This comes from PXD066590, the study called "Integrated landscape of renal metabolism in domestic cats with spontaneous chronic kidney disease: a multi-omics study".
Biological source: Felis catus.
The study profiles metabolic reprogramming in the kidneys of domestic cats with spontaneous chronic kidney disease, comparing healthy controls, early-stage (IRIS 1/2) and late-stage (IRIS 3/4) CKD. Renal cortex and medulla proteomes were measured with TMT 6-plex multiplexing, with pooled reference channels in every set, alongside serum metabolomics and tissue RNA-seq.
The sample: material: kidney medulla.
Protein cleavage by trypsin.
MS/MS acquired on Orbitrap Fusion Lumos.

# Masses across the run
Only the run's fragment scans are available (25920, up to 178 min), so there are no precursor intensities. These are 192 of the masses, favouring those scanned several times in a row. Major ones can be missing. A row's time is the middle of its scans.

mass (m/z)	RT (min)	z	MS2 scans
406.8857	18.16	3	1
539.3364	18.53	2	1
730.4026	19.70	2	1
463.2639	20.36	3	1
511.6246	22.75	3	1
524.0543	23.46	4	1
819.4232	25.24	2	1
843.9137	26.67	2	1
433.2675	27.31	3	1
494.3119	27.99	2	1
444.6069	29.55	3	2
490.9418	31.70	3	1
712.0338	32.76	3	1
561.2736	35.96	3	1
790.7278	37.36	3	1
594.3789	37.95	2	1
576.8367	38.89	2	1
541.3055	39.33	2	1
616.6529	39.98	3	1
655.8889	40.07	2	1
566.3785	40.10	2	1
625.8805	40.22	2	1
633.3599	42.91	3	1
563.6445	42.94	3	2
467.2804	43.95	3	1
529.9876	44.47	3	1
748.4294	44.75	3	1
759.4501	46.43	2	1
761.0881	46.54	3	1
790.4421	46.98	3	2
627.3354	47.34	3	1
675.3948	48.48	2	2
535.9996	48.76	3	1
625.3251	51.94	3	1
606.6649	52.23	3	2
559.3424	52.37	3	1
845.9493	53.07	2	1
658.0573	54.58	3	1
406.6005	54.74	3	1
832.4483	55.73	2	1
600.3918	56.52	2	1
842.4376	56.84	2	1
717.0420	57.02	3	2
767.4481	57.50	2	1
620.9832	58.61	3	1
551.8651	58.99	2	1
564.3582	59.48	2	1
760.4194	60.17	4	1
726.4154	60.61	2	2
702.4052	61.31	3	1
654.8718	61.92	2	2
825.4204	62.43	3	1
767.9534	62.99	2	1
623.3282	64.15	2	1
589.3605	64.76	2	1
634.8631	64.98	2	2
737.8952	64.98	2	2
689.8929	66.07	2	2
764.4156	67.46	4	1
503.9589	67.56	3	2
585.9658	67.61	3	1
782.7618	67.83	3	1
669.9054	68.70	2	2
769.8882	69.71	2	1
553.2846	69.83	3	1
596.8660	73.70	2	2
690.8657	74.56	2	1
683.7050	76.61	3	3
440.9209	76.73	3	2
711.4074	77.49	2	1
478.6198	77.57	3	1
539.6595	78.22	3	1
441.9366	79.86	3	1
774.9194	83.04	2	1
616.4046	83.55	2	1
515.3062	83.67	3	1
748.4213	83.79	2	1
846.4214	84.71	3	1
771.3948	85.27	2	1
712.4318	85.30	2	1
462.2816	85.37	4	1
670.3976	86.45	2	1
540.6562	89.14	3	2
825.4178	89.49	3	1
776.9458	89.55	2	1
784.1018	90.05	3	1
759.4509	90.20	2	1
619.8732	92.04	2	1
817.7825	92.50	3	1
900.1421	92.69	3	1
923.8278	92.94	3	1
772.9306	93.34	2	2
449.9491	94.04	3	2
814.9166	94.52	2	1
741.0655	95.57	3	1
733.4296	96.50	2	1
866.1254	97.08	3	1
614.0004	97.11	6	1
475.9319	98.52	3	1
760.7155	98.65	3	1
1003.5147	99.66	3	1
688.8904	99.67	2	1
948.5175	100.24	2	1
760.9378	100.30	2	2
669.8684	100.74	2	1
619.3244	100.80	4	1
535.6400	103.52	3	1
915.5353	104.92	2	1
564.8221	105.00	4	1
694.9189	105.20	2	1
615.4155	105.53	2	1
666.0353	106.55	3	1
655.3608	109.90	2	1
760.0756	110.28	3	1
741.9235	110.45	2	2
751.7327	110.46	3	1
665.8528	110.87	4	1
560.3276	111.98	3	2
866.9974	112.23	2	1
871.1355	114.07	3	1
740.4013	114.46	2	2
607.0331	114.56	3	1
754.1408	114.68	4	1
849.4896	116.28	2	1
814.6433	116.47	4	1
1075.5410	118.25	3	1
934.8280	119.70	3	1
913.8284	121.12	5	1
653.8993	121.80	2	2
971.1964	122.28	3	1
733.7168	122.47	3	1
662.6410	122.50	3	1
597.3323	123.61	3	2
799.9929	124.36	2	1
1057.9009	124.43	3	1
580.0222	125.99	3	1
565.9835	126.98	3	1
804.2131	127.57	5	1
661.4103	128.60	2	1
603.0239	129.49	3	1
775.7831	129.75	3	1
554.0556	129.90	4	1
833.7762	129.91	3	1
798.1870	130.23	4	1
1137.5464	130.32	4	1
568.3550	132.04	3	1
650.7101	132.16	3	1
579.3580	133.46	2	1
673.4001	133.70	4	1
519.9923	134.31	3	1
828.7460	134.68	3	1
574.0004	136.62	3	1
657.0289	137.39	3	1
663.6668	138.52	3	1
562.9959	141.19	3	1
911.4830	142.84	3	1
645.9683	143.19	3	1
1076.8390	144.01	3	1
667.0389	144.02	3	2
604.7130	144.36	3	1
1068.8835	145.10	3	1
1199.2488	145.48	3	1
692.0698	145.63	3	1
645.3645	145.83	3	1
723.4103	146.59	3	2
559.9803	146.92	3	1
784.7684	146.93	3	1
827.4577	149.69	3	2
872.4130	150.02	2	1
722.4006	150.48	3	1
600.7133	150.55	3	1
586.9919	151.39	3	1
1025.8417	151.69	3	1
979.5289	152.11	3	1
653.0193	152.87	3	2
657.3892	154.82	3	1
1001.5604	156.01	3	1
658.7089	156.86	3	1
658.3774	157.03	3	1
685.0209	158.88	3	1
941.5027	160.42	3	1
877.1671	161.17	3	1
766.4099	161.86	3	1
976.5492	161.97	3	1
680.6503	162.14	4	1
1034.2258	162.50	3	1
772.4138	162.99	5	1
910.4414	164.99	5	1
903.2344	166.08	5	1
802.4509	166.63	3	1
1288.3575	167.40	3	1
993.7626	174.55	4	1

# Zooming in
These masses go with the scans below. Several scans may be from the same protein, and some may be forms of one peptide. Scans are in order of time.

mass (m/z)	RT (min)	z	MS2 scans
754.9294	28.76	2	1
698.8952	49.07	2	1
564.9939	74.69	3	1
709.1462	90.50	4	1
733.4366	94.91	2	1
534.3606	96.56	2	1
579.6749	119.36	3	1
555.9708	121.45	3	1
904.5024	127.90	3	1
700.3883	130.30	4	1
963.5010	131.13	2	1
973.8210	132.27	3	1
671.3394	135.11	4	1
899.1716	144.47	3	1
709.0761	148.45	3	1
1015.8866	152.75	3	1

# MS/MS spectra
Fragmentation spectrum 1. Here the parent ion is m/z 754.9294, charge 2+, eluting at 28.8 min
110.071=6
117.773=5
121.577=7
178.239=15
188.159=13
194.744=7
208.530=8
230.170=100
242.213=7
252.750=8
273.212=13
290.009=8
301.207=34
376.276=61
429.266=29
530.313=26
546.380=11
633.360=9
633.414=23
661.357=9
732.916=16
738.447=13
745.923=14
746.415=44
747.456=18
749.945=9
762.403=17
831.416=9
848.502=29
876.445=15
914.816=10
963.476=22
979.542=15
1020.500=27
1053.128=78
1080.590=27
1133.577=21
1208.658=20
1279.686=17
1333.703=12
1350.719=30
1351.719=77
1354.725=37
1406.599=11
Fragment matches:
y1	376.276
y3	546.380
y4	633.414
y5	747.456
y6	848.502
y7	979.542
y8	1080.590
y9	1208.658
b1	301.207
b2	429.266
b3	530.313
b4	661.357
b5	762.403
b6	876.445
b7	963.476
b8	1020.500
b9	1133.577
a1	273.212
a4	633.360
precursor-H2O++	745.923
precursor-NH3++	746.415
cleaved tag	230.170
Call: [+229.1629]-AQTMTNSGIK[+229.1629]
Estimated confidence: 0.99
Alternative assignments: n/a
From: tRNA-binding domain-containing protein (AIMP1, A0ABI7ZJ97)

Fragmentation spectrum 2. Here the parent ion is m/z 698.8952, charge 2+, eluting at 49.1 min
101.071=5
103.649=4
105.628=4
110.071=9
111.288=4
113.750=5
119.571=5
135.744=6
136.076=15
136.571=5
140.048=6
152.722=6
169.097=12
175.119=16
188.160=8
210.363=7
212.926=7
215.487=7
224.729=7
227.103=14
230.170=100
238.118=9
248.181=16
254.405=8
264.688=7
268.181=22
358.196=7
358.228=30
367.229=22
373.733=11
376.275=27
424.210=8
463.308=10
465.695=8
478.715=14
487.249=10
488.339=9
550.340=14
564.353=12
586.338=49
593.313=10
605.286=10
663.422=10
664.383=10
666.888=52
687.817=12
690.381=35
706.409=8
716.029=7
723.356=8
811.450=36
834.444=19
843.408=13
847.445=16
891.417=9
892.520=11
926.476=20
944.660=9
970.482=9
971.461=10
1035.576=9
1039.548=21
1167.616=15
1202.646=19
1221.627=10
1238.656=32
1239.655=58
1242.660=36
Fragment matches:
y1	376.275
y2	463.308
y3	550.340
y4	664.383
y5	811.450
y6	926.476
b1	358.228
b3	586.338
b5	847.445
precursor-NH3++	690.381
imm(Q)	101.071
cleaved tag	230.170
Call: [+229.1629]-QLDFNSSK[+229.1629]
Estimated confidence: 0.99
Alternative assignments: n/a
From: Coatomer subunit alpha (COPA, A0ABI7WVH3)

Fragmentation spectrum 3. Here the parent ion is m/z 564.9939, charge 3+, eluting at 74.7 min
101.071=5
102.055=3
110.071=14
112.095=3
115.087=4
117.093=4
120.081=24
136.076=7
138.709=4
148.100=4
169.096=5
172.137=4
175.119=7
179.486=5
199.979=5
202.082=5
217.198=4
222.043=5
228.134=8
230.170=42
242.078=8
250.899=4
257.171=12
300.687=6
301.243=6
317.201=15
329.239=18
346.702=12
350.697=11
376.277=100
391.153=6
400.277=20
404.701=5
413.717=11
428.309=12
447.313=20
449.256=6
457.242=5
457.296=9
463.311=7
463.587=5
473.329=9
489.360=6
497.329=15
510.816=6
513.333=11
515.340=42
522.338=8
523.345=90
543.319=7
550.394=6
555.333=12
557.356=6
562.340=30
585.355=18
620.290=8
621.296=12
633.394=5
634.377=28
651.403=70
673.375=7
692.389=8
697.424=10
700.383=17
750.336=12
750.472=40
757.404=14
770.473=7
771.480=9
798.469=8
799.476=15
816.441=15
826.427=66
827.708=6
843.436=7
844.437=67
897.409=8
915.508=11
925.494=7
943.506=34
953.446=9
Fragment matches:
y1	376.277
y2	523.345
y3	651.403
y4	750.472
b1	329.239
b2	400.277
b3	457.296
b4	585.355
b5	700.383
b6	757.404
b7	844.437
b8	943.506
y3-H2O	633.394
y3-NH3	634.377
b7-H2O	826.427
b8-H2O	925.494
a1	301.243
a7	816.441
a8	915.508
internal-VQ	228.134
imm(Q)	101.071
imm(F)	120.081
cleaved tag	230.170
Call: [+229.1629]-VAGQDGSVVQFK[+229.1629]
Estimated confidence: 0.99
Alternative assignments: n/a
From: Small ubiquitin like modifier 2 (SUMO2, A0ABI8AK76)

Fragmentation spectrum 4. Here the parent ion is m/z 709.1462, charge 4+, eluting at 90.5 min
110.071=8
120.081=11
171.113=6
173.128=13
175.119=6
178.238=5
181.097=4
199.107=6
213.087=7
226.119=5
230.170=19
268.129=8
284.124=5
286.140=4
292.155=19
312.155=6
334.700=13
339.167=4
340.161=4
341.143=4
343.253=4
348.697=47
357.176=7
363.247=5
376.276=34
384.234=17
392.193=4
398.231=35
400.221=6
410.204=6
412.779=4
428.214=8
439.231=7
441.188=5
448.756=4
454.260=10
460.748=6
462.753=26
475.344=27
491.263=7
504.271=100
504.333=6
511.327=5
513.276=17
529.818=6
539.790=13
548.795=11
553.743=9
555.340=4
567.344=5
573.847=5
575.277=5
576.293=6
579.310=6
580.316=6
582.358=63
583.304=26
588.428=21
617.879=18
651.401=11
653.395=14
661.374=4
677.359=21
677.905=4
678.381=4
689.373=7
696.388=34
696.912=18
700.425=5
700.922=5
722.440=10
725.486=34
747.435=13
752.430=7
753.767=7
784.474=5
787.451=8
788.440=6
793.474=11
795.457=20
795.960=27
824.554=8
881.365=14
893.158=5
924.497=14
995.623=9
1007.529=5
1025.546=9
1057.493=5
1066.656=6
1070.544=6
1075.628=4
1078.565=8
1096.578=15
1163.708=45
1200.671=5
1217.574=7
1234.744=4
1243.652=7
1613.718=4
Fragment matches:
y1	376.276
y2	475.344
y3	588.428
y4	725.486
y4++	363.247
y5	824.554
y5++	412.779
y7	995.623
y8	1066.656
y9	1163.708
y9++	582.358
y10	1234.744
y10++	617.879
y11++	653.395
y12++	696.912
y13++	747.435
y14++	795.960
b2	454.260
b3	583.304
b3++	292.155
b4	696.388
b4++	348.697
b5	795.457
b5++	398.231
b6	924.497
b6++	462.753
b7	1025.546
b7++	513.276
b8	1096.578
b8++	548.795
b9	1243.652
y9-NH3++	573.847
y14-NH3++	787.451
b4-H2O	678.381
b7-H2O	1007.529
b7-H2O++	504.271
b8-H2O	1078.565
b8-H2O++	539.790
internal-PT-CO	171.113
internal-PT-H2O	181.097
internal-PT	199.107
internal-PAG	226.119
internal-PTS-H2O	268.129
internal-PTS	286.140
internal-PAGN	340.161
internal-PTSA	357.176
internal-PTSAA	428.214
internal-PAGNV	439.231
imm(H)	110.071
imm(F)	120.081
cleaved tag	230.170
Call: [+229.1629]-SHELVETAFPTSAAPAGNVHLVK[+229.1629]
Estimated confidence: 0.99
Alternative assignments: n/a
From: KN motif and ankyrin repeat domain-containing protein 2 (KANK2, A0ABI7YVR2)

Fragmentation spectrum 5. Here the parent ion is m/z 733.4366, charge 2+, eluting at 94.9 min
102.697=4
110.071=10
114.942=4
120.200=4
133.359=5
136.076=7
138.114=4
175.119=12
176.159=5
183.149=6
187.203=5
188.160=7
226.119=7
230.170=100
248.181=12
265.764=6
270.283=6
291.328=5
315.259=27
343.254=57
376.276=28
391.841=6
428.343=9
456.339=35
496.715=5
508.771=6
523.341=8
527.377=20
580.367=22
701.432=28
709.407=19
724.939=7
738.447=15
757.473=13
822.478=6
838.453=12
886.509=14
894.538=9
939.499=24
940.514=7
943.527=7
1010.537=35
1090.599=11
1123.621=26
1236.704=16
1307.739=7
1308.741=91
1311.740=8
Fragment matches:
y1	376.276
y2	523.341
y3	580.367
y4	709.407
y5	838.453
y6	939.499
y7	1010.537
y8	1123.621
b1	343.254
b2	456.339
b3	527.377
b5	757.473
b6	886.509
b7	943.527
b8	1090.599
a1	315.259
a2	428.343
cleaved tag	230.170
Call: [+229.1629]-LIATEEGFK[+229.1629]
Estimated confidence: 0.99
Alternative assignments: n/a
From: Galectin (A0ABI8AAP9)

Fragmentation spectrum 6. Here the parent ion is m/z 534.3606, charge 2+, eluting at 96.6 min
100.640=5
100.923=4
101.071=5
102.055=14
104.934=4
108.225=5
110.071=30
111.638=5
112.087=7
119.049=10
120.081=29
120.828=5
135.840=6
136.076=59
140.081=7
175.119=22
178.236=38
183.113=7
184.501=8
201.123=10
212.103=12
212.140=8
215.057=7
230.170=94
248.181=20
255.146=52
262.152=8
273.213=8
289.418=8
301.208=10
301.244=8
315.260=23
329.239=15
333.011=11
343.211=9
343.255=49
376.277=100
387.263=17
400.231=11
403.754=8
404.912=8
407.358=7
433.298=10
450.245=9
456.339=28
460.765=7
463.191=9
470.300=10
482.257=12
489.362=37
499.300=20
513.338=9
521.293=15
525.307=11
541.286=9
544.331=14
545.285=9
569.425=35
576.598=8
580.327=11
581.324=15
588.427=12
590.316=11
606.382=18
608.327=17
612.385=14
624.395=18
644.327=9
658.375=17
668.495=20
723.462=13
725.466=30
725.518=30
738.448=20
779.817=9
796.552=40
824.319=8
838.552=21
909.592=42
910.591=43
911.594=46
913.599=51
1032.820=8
Fragment matches:
y1	175.119
y3	343.211
y4	400.231
y5	499.300
y6	612.385
y7	725.466
b1	343.255
b2	456.339
b3	569.425
b4	668.495
b5	725.518
b6	796.552
y2-NH3	255.146
a1	315.260
imm(R-NH3)	112.087
cleaved tag	230.170
Call: [+229.1629]-LLLVGAPR
Estimated confidence: 0.99
Alternative assignments: n/a
From: Integrin subunit alpha 6 (ITGA6, A0ABI7ZUC6)

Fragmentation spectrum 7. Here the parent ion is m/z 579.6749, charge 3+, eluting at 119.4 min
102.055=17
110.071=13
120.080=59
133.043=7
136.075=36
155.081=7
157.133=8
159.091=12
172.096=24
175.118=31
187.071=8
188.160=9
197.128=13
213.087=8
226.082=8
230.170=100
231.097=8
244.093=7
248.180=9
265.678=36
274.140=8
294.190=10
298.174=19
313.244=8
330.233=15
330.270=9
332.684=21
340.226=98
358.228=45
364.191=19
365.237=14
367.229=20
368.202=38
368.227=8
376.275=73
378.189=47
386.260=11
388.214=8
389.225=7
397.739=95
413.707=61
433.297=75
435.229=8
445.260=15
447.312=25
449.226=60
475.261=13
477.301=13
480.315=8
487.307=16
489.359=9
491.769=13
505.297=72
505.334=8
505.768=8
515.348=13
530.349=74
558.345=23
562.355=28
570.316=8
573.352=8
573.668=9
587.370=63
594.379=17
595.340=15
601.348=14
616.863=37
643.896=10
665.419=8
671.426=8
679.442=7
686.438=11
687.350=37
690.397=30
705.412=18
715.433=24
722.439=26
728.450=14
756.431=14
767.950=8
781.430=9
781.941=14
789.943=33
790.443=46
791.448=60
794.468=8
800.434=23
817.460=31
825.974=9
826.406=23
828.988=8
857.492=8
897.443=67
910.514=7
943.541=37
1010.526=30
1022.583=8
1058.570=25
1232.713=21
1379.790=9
Fragment matches:
y1	175.118
y3	679.442
y3++	340.226
y4	794.468
y4++	397.739
y6	1022.583
y8	1232.713
y8++	616.863
y9	1379.790
y9++	690.397
b1	358.228
b2	505.297
b4	715.433
b6	943.541
b7	1058.570
y2-NH3	515.348
y4-NH3++	389.225
a1	330.233
a2	477.301
precursor-H2O+++	573.668
imm(F)	120.080
cleaved tag	230.170
Call: [+229.1629]-QFPILDDFK[+229.1629]R
Estimated confidence: 0.99
Alternative assignments: n/a
From: Serpin domain-containing protein (SERPIND1, A0ABI8AET7)

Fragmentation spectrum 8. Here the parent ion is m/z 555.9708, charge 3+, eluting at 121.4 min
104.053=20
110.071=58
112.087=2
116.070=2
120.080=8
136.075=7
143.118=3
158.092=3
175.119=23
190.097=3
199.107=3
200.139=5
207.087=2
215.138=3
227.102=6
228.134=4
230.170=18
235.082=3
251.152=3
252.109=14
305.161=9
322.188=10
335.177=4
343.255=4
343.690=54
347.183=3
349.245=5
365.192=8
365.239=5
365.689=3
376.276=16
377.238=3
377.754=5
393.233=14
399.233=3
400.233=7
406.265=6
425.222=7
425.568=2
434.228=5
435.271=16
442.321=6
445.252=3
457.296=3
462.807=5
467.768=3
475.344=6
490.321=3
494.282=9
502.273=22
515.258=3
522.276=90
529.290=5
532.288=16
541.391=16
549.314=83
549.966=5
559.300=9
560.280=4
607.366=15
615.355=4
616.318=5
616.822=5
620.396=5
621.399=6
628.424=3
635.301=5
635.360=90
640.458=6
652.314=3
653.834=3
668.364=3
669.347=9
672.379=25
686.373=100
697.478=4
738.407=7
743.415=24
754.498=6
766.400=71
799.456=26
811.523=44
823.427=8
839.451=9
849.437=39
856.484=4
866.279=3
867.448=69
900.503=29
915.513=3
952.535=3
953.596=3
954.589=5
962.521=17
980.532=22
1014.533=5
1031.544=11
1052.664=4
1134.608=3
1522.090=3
Fragment matches:
y1	175.119
y2	322.188
y3	435.271
y4	549.314
y5	686.373
y5++	343.690
y6	799.456
y6++	400.233
y7	900.503
y8	1031.544
b1	393.233
b2	522.276
b3	635.360
b4	766.400
b5	867.448
b6	980.532
b7++	559.300
b8++	616.318
y1-NH3	158.092
y2-NH3	305.161
y4-NH3	532.288
y5-NH3	669.347
y5-NH3++	335.177
b5-H2O	849.437
b6-H2O	962.521
a1	365.239
a2	494.282
a3	607.366
a4	738.407
a5	839.451
a6	952.535
precursor-H2O+++	549.966
internal-NL-CO	200.139
internal-TI	215.138
internal-NL	228.134
internal-IH	251.152
internal-HN	252.109
internal-IHN	365.192
imm(M)	104.053
imm(H)	110.071
imm(R-NH3)	112.087
imm(F)	120.080
imm(Y)	136.075
cleaved tag	230.170
b8++ M+1	616.822
Call: [+229.1629]-YEIMTIHNLFR
Estimated confidence: 0.99
Alternative assignments: n/a
From: Serpin domain-containing protein (SERPIND1, A0ABI8AET7)

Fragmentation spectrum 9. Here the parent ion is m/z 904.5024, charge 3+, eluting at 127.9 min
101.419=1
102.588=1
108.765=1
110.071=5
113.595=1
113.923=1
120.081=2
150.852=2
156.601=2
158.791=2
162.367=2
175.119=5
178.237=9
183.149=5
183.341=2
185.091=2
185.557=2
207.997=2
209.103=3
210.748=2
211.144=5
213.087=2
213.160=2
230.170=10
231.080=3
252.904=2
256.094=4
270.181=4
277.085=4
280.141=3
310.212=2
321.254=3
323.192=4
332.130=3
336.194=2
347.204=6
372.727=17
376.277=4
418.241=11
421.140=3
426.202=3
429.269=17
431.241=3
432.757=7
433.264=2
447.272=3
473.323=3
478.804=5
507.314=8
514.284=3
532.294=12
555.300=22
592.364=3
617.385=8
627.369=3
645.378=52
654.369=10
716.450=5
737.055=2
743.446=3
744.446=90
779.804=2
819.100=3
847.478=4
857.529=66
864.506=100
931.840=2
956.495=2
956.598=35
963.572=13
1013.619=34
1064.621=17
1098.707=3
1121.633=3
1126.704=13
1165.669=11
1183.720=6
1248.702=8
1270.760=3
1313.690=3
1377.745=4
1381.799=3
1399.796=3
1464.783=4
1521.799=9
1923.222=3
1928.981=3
Fragment matches:
y1	175.119
y3	347.204
y4	418.241
y5	555.300
y6	654.369
y8	864.506
y8++	432.757
y9	963.572
y10	1064.621
y11	1165.669
b3	431.241
b4	532.294
b5	645.378
b6	744.446
b7	857.529
b8	956.598
b9	1013.619
b10	1126.704
b11	1183.720
b12	1270.760
b13	1399.796
y8-NH3	847.478
y12-CH4SO	1248.702
y13-CH4SO	1377.745
y14-CH4SO	1464.783
y15-CH4SO	1521.799
b4-H2O	514.284
b5-H2O	627.369
b13-H2O	1381.799
a5	617.385
a6	716.450
a10	1098.707
internal-PL-CO	183.149
internal-HA	209.103
internal-PL	211.144
internal-LV	213.160
internal-LVG	270.181
internal-EM[+15.9949]	277.085
internal-HAA	280.141
internal-VPL	310.212
internal-GSEM[+15.9949]	421.140
internal-PLVH	447.272
imm(H)	110.071
cleaved tag	230.170
Call: [+229.1629]-SGGTLVLVGLGSEM[+15.9949]TTVPLVHAATR
Estimated confidence: 0.99
Alternative assignments: n/a
From: Sorbitol dehydrogenase (SORD, A0ABI8A7R5)

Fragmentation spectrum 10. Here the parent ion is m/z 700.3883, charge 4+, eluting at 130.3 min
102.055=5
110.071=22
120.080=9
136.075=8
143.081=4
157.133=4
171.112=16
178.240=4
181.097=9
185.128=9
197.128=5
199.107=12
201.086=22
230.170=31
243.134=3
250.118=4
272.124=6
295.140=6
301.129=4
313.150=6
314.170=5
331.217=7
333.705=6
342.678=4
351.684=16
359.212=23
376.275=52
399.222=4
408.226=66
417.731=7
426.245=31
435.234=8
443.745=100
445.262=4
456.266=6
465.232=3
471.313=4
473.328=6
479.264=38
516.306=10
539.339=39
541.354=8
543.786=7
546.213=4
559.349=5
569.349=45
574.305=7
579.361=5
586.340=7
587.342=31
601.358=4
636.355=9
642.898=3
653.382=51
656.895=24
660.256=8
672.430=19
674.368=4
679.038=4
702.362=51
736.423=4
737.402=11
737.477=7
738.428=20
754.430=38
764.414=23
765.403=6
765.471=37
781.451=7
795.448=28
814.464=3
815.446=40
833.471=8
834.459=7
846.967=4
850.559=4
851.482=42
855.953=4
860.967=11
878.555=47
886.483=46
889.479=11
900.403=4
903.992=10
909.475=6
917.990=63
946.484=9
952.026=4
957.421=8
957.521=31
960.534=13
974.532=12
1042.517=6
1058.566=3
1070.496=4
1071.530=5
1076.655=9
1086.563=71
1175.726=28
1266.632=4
Fragment matches:
y1	376.275
y2	539.339
y3	653.382
y4	754.430
y5	851.482
y5++	426.245
b1	359.212
b2	456.266
b3	569.349
b5	765.471
b6	878.555
b8	1076.655
b9	1175.726
b10++	656.895
b11++	738.428
b12++	795.448
b13++	860.967
b14++	889.479
b15++	917.990
b16++	974.532
y3-NH3	636.355
y4-H2O	736.423
y4-NH3	737.402
y5-H2O	833.471
y5-NH3	834.459
y5-NH3++	417.731
y17-NH3++	1058.566
b15-NH3++	909.475
a1	331.217
a3	541.354
a5	737.477
a6	850.559
internal-GI	171.112
internal-PT-H2O	181.097
internal-PV	197.128
internal-PT	199.107
internal-PTN-H2O	295.140
internal-HY	301.129
internal-PTN	313.150
internal-PTVH	435.234
internal-HYNM	546.213
imm(E)	102.055
imm(H)	110.071
imm(Y)	136.075
cleaved tag	230.170
Call: [+229.1629]-EPIPVLPTVHYNMGGIPTNYK[+229.1629]
Estimated confidence: 0.99
Alternative assignments: n/a
From: Succinate dehydrogenase [ubiquinone] flavoprotein subunit, mitochondrial (SDHA, A0ABI7VTC6)

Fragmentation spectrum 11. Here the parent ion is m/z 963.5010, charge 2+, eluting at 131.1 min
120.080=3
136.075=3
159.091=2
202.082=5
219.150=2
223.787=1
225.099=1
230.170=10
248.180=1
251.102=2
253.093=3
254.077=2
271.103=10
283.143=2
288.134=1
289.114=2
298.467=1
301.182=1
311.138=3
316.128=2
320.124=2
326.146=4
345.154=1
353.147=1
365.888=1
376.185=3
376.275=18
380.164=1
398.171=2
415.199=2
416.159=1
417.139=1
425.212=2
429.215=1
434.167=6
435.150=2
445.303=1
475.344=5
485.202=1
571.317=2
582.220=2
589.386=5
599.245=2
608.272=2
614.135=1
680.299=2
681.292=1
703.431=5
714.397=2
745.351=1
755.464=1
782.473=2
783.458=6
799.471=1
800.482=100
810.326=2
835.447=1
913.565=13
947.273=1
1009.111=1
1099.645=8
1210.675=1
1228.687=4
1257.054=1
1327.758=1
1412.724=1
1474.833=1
Fragment matches:
y1	376.275
y2	475.344
y3	589.386
y4	703.431
y5	800.482
y6	913.565
y7	1099.645
y8	1228.687
y9	1327.758
y10	1474.833
b2	202.082
b3	289.114
b5	599.245
y5-NH3	783.458
y8-H2O	1210.675
b3-H2O	271.103
b4-H2O	434.167
b4-NH3	435.150
b5-NH3	582.220
b6-H2O	680.299
b6-NH3	681.292
b7-NH3	810.326
internal-SY	251.102
internal-YF-CO	283.143
internal-EW-CO	288.134
internal-YF	311.138
internal-EW	316.128
internal-PNN	326.146
internal-FVE	376.185
internal-SYF	398.171
internal-VEW	415.199
internal-PNNV	425.212
internal-EWI	429.215
internal-SSYF	485.202
imm(F)	120.080
imm(Y)	136.075
imm(W)	159.091
cleaved tag	230.170
Call: NSSYFVEWIPNNVK[+229.1629]
Estimated confidence: 0.99
Alternative assignments: n/a
From: Tubulin beta chain (TUBB4B, A0ABI8AL25)

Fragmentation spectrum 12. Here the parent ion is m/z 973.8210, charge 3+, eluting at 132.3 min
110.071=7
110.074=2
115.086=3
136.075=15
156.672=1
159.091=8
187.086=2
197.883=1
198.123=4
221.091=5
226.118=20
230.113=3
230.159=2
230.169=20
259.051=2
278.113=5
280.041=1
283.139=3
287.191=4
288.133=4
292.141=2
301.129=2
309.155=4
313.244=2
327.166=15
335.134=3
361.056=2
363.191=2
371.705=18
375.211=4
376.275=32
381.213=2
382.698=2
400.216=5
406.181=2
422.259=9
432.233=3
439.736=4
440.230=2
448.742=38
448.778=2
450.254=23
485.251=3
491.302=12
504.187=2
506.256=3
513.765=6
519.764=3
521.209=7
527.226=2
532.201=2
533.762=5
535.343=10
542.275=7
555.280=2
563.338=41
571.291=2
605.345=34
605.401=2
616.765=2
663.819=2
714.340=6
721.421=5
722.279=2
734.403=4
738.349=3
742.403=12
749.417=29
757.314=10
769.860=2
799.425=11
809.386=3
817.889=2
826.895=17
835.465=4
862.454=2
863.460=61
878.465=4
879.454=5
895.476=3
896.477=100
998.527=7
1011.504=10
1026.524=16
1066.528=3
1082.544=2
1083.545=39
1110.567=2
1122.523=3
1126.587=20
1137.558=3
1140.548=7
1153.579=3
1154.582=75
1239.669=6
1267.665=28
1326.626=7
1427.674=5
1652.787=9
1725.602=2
Fragment matches:
y1	376.275
y2	491.302
y3	605.345
y4	742.403
y4++	371.705
y5	799.425
y5++	400.216
y6	896.477
y6++	448.742
y7	1011.504
y7++	506.256
y8	1140.548
y9	1326.626
y9++	663.819
y10	1427.674
y10++	714.340
y12	1652.787
y12++	826.895
b1	287.191
b2	450.254
b3	563.338
b4	749.417
b5	863.460
b6	1026.524
b7	1083.545
b8	1154.582
b9	1267.665
y4-NH3++	363.191
y6-H2O	878.465
y6-NH3	879.454
y6-H2O++	439.736
y6-NH3++	440.230
y11-NH3++	769.860
y12-H2O++	817.889
b7-NH3	1066.528
b8-NH3	1137.558
a2	422.259
a3	535.343
a4	721.421
a5	835.465
a6	998.527
a8	1126.587
a9	1239.669
internal-PQ-CO	198.123
internal-YG	221.091
internal-PQ	226.118
internal-QT	230.113
internal-NY	278.113
internal-TW	288.133
internal-PGH	292.141
internal-WN	301.129
internal-PQT-H2O	309.155
internal-PQT	327.166
internal-NYG	335.134
internal-PGHN	406.181
internal-PGHND	521.209
internal-TWED	532.201
internal-PQTWED	757.314
imm(H)	110.071
imm(Y)	136.075
imm(W)	159.091
cleaved tag	230.169
Call: [+229.1629]-GYIWNYGAIPQTWEDPGHNDK[+229.1629]
Estimated confidence: 0.99
Alternative assignments: n/a
From: inorganic diphosphatase (PPA1, A0ABI7YW96)

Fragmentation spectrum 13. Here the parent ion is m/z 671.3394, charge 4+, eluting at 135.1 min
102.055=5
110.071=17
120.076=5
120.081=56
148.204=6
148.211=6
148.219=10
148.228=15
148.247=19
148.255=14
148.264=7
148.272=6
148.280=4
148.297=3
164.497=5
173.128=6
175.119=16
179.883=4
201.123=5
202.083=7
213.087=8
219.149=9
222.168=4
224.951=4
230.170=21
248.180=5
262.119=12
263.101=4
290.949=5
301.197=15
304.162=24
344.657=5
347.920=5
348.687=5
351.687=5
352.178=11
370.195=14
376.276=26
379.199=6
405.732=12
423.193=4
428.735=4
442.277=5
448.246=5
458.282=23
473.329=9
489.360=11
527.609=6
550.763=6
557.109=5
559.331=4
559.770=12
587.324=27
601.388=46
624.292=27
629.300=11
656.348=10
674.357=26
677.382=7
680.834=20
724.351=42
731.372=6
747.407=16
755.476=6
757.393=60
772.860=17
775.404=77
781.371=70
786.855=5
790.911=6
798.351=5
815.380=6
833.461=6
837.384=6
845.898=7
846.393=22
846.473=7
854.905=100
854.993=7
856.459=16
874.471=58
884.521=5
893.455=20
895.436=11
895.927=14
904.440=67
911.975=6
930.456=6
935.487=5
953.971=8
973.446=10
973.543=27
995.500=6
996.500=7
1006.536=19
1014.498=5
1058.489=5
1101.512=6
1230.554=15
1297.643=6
Fragment matches:
y1	175.119
y2	304.162
y9++	559.770
y10++	624.292
y11++	680.834
y12++	724.351
y13++	781.371
y14++	854.905
y15++	904.440
y16++	953.971
b2	458.282
b3	587.324
b4	674.357
b5	775.404
b6	874.471
b7	973.543
y5-NH3	629.300
y6-NH3	815.380
y8-NH3	973.446
y9-NH3	1101.512
y9-H2O++	550.763
y10-NH3	1230.554
y13-NH3++	772.860
y14-H2O++	845.898
y14-NH3++	846.393
y15-H2O++	895.436
y15-NH3++	895.927
y17-H2O++	995.500
b4-H2O	656.348
b5-H2O	757.393
b6-H2O	856.459
a3	559.331
a5	747.407
a6	846.473
internal-TV-CO	173.128
internal-TV	201.123
internal-NS	202.083
internal-FN	262.119
imm(E)	102.055
imm(F)	120.081
cleaved tag	230.170
Call: [+229.1629]-LDESTVVFNSLEQGTWGREER as its M+1 isotope
Estimated confidence: 0.99
Alternative assignments: n/a
From: Galectin (A0ABI8AAP9)

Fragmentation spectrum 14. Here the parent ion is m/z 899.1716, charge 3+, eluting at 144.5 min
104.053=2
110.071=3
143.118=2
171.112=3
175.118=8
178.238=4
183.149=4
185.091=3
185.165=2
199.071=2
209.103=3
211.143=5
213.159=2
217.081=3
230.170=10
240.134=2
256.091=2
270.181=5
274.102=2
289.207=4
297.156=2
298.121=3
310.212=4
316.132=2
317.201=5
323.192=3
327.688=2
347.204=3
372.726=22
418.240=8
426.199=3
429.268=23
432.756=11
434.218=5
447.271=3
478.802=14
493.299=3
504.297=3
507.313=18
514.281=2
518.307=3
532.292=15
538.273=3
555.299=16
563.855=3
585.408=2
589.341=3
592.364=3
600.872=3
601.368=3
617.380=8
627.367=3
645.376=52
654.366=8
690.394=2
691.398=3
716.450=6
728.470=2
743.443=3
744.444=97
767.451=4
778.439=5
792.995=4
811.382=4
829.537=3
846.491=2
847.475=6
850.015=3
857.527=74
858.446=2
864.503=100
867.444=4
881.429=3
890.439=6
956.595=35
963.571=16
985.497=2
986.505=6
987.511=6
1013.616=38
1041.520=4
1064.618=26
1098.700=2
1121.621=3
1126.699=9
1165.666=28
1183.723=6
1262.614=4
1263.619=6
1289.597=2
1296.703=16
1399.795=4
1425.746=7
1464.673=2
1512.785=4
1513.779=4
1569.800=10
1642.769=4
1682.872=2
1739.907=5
Against scan 9, the neutral mass is about 15.99 Da lighter. Shared peaks include that scan's y4, y5, y6, y8, y8++, y9, y10 and y11.
Fragment matches:
y1	175.118
y3	347.204
y4	418.240
y5	555.299
y6	654.366
y6++	327.688
y7	767.451
y8	864.503
y8++	432.756
y9	963.571
y10	1064.618
y11	1165.666
y12	1296.703
y13	1425.746
y14	1512.785
y15	1569.800
y16	1682.872
y17	1739.907
b1	317.201
b4	532.292
b5	645.376
b6	744.444
b7	857.527
b8	956.595
b9	1013.616
b10	1126.699
b11	1183.723
b13	1399.795
y5-NH3	538.273
y8-H2O	846.491
y8-NH3	847.475
b4-H2O	514.281
b5-H2O	627.367
a1	289.207
a4	504.297
a5	617.380
a6	716.450
a7	829.537
a10	1098.700
internal-GL-CO	143.118
internal-GL	171.112
internal-PL-CO	183.149
internal-LV-CO	185.165
internal-SE-H2O	199.071
internal-HA	209.103
internal-PL	211.143
internal-LV	213.159
internal-SE	217.081
internal-GSE-H2O	256.091
internal-LVG	270.181
internal-GSE	274.102
internal-VPL	310.212
internal-PLVH	447.271
internal-PLVHA	518.307
internal-PLVHAA	589.341
imm(M)	104.053
imm(H)	110.071
cleaved tag	230.170
y14 M+1	1513.779
Call: [+229.1629]-SGGTLVLVGLGSEMTTVPLVHAATR
Estimated confidence: 0.99
Alternative assignments: n/a
From: Sorbitol dehydrogenase (SORD, A0ABI8A7R5)

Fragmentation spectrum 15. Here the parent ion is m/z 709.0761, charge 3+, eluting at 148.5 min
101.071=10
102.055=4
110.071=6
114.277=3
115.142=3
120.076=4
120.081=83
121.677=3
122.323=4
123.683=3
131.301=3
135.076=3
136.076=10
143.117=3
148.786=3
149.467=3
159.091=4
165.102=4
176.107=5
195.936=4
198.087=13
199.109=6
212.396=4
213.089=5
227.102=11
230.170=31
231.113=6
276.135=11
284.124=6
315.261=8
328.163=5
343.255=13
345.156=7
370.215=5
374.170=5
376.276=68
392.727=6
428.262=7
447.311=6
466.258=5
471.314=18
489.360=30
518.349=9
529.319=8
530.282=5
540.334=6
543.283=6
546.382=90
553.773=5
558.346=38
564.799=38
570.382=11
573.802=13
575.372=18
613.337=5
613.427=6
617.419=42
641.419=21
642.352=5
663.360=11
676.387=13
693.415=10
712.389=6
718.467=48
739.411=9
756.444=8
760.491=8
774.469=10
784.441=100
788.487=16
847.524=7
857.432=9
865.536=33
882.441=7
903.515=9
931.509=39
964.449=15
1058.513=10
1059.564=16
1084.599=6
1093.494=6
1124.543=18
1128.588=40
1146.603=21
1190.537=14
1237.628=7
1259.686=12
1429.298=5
Fragment matches:
y1	376.276
y2	489.360
y3	546.382
y4	617.419
y5	718.467
y6	865.536
b1	343.255
b2	471.314
b3	558.346
b5	784.441
b6	931.509
b7	1059.564
b8	1146.603
b9	1259.686
y6-H2O	847.524
b3-H2O	540.334
b8-H2O	1128.588
a1	315.261
a5	756.444
a6	903.515
internal-PE-CO	199.109
internal-PE	227.102
internal-FQ	276.135
internal-PEF	374.170
imm(Q)	101.071
imm(E)	102.055
imm(F)	120.081
cleaved tag	230.170
Call: [+229.1629]-LQSPEFQSLFTAGLK[+229.1629] as its M+1 isotope
Estimated confidence: 0.99
Alternative assignments: n/a
From: tRNA nucleotidyl transferase 1 (TRNT1, A0ABI7W1L8)

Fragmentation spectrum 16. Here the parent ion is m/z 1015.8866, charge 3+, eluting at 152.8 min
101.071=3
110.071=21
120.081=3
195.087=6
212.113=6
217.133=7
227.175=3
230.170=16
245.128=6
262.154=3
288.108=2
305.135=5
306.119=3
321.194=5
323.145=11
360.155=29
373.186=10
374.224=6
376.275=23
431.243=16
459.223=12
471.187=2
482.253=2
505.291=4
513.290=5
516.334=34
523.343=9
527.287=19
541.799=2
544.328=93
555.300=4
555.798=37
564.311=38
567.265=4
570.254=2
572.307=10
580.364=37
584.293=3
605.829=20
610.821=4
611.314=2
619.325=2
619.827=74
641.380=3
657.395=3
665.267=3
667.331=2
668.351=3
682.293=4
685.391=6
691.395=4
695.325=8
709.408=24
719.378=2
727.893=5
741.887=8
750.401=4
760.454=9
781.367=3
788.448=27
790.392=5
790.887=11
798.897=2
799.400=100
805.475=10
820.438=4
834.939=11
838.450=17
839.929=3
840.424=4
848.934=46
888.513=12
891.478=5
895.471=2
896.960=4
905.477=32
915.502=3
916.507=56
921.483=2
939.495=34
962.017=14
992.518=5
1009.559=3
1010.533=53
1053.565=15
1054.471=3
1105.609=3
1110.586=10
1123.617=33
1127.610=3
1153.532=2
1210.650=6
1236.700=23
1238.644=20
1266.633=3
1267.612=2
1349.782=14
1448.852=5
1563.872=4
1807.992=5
Relative to scan 5, this peptide measures about 1579.78 Da heavier. The peaks in common include that scan's y1, y2, y3, y4, y5, y6, y7 and y8.
Fragment matches:
y1	376.275
y2	523.343
y3	580.364
y4	709.408
y5	838.450
y6	939.495
y7	1010.533
y8	1123.617
y9	1236.700
y10	1349.782
y11	1448.852
y12	1563.872
y14	1807.992
y22+++	891.478
b2	374.224
b3	431.243
b4	544.328
b5	641.380
b6	788.448
b7	916.507
b8	1053.565
b8++	527.287
b9	1110.586
b9++	555.798
b10	1238.644
b10++	619.827
b11++	668.351
b12++	741.887
b13++	799.400
b14++	848.934
b15++	905.477
b16++	962.017
y4-H2O	691.395
y5-H2O	820.438
y6-H2O	921.483
y7-H2O	992.518
y8-H2O	1105.609
b10-H2O++	610.821
b10-NH3++	611.314
b13-H2O++	790.392
b13-NH3++	790.887
b14-H2O++	839.929
b14-NH3++	840.424
b15-NH3++	896.960
b17-H2O++	1009.559
a4	516.334
a6	760.454
a7	888.513
a10	1210.650
internal-HG	195.087
internal-PF-CO	217.133
internal-LL	227.175
internal-PF	245.128
internal-QHG	323.145
internal-PFD	360.155
internal-PFQ	373.186
internal-PFDV	459.223
internal-PFQHG	567.265
internal-PFDVL	572.307
internal-PFDVLL	685.391
internal-PFQHGQ	695.325
imm(Q)	101.071
imm(H)	110.071
imm(F)	120.081
cleaved tag	230.170
Call: [+229.1629]-GSGIPFQHGQPFDVLLIATEEGFK[+229.1629]
Estimated confidence: 0.99
Alternative assignments: n/a
From: Galectin (A0ABI8AAP9)

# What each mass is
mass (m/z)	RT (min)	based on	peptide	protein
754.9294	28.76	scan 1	[+229.1629]-AQTMTNSGIK[+229.1629]	AIMP1
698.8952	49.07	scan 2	[+229.1629]-QLDFNSSK[+229.1629]	COPA
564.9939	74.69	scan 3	[+229.1629]-VAGQDGSVVQFK[+229.1629]	SUMO2
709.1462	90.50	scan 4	[+229.1629]-SHELVETAFPTSAAPAGNVHLVK[+229.1629]	KANK2
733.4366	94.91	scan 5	[+229.1629]-LIATEEGFK[+229.1629]	Galectin (A0ABI8AAP9)
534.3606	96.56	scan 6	[+229.1629]-LLLVGAPR	ITGA6
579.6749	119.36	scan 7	[+229.1629]-QFPILDDFK[+229.1629]R	SERPIND1
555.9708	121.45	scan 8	[+229.1629]-YEIMTIHNLFR	SERPIND1
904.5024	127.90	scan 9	[+229.1629]-SGGTLVLVGLGSEM[+15.9949]TTVPLVHAATR	SORD
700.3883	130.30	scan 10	[+229.1629]-EPIPVLPTVHYNMGGIPTNYK[+229.1629]	SDHA
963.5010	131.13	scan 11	NSSYFVEWIPNNVK[+229.1629]	TUBB4B
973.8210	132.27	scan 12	[+229.1629]-GYIWNYGAIPQTWEDPGHNDK[+229.1629]	PPA1
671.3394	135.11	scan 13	[+229.1629]-LDESTVVFNSLEQGTWGREER as its M+1 isotope	Galectin (A0ABI8AAP9)
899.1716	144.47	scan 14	[+229.1629]-SGGTLVLVGLGSEMTTVPLVHAATR	SORD
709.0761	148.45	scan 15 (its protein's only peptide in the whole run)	[+229.1629]-LQSPEFQSLFTAGLK[+229.1629] as its M+1 isotope	TRNT1 (rests on one peptide)
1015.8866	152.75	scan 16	[+229.1629]-GSGIPFQHGQPFDVLLIATEEGFK[+229.1629]	Galectin (A0ABI8AAP9)

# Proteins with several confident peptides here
- Scans 5, 13 and 16: 3 peptides of Galectin (A0ABI8AAP9). These scans cover residues 58-102 of its 166 residues.
- Scans 7 and 8: 2 peptides of Serpin domain-containing protein (SERPIND1, A0ABI8AET7). These scans cover residues 190-200 and 226-235 of its 496 residues.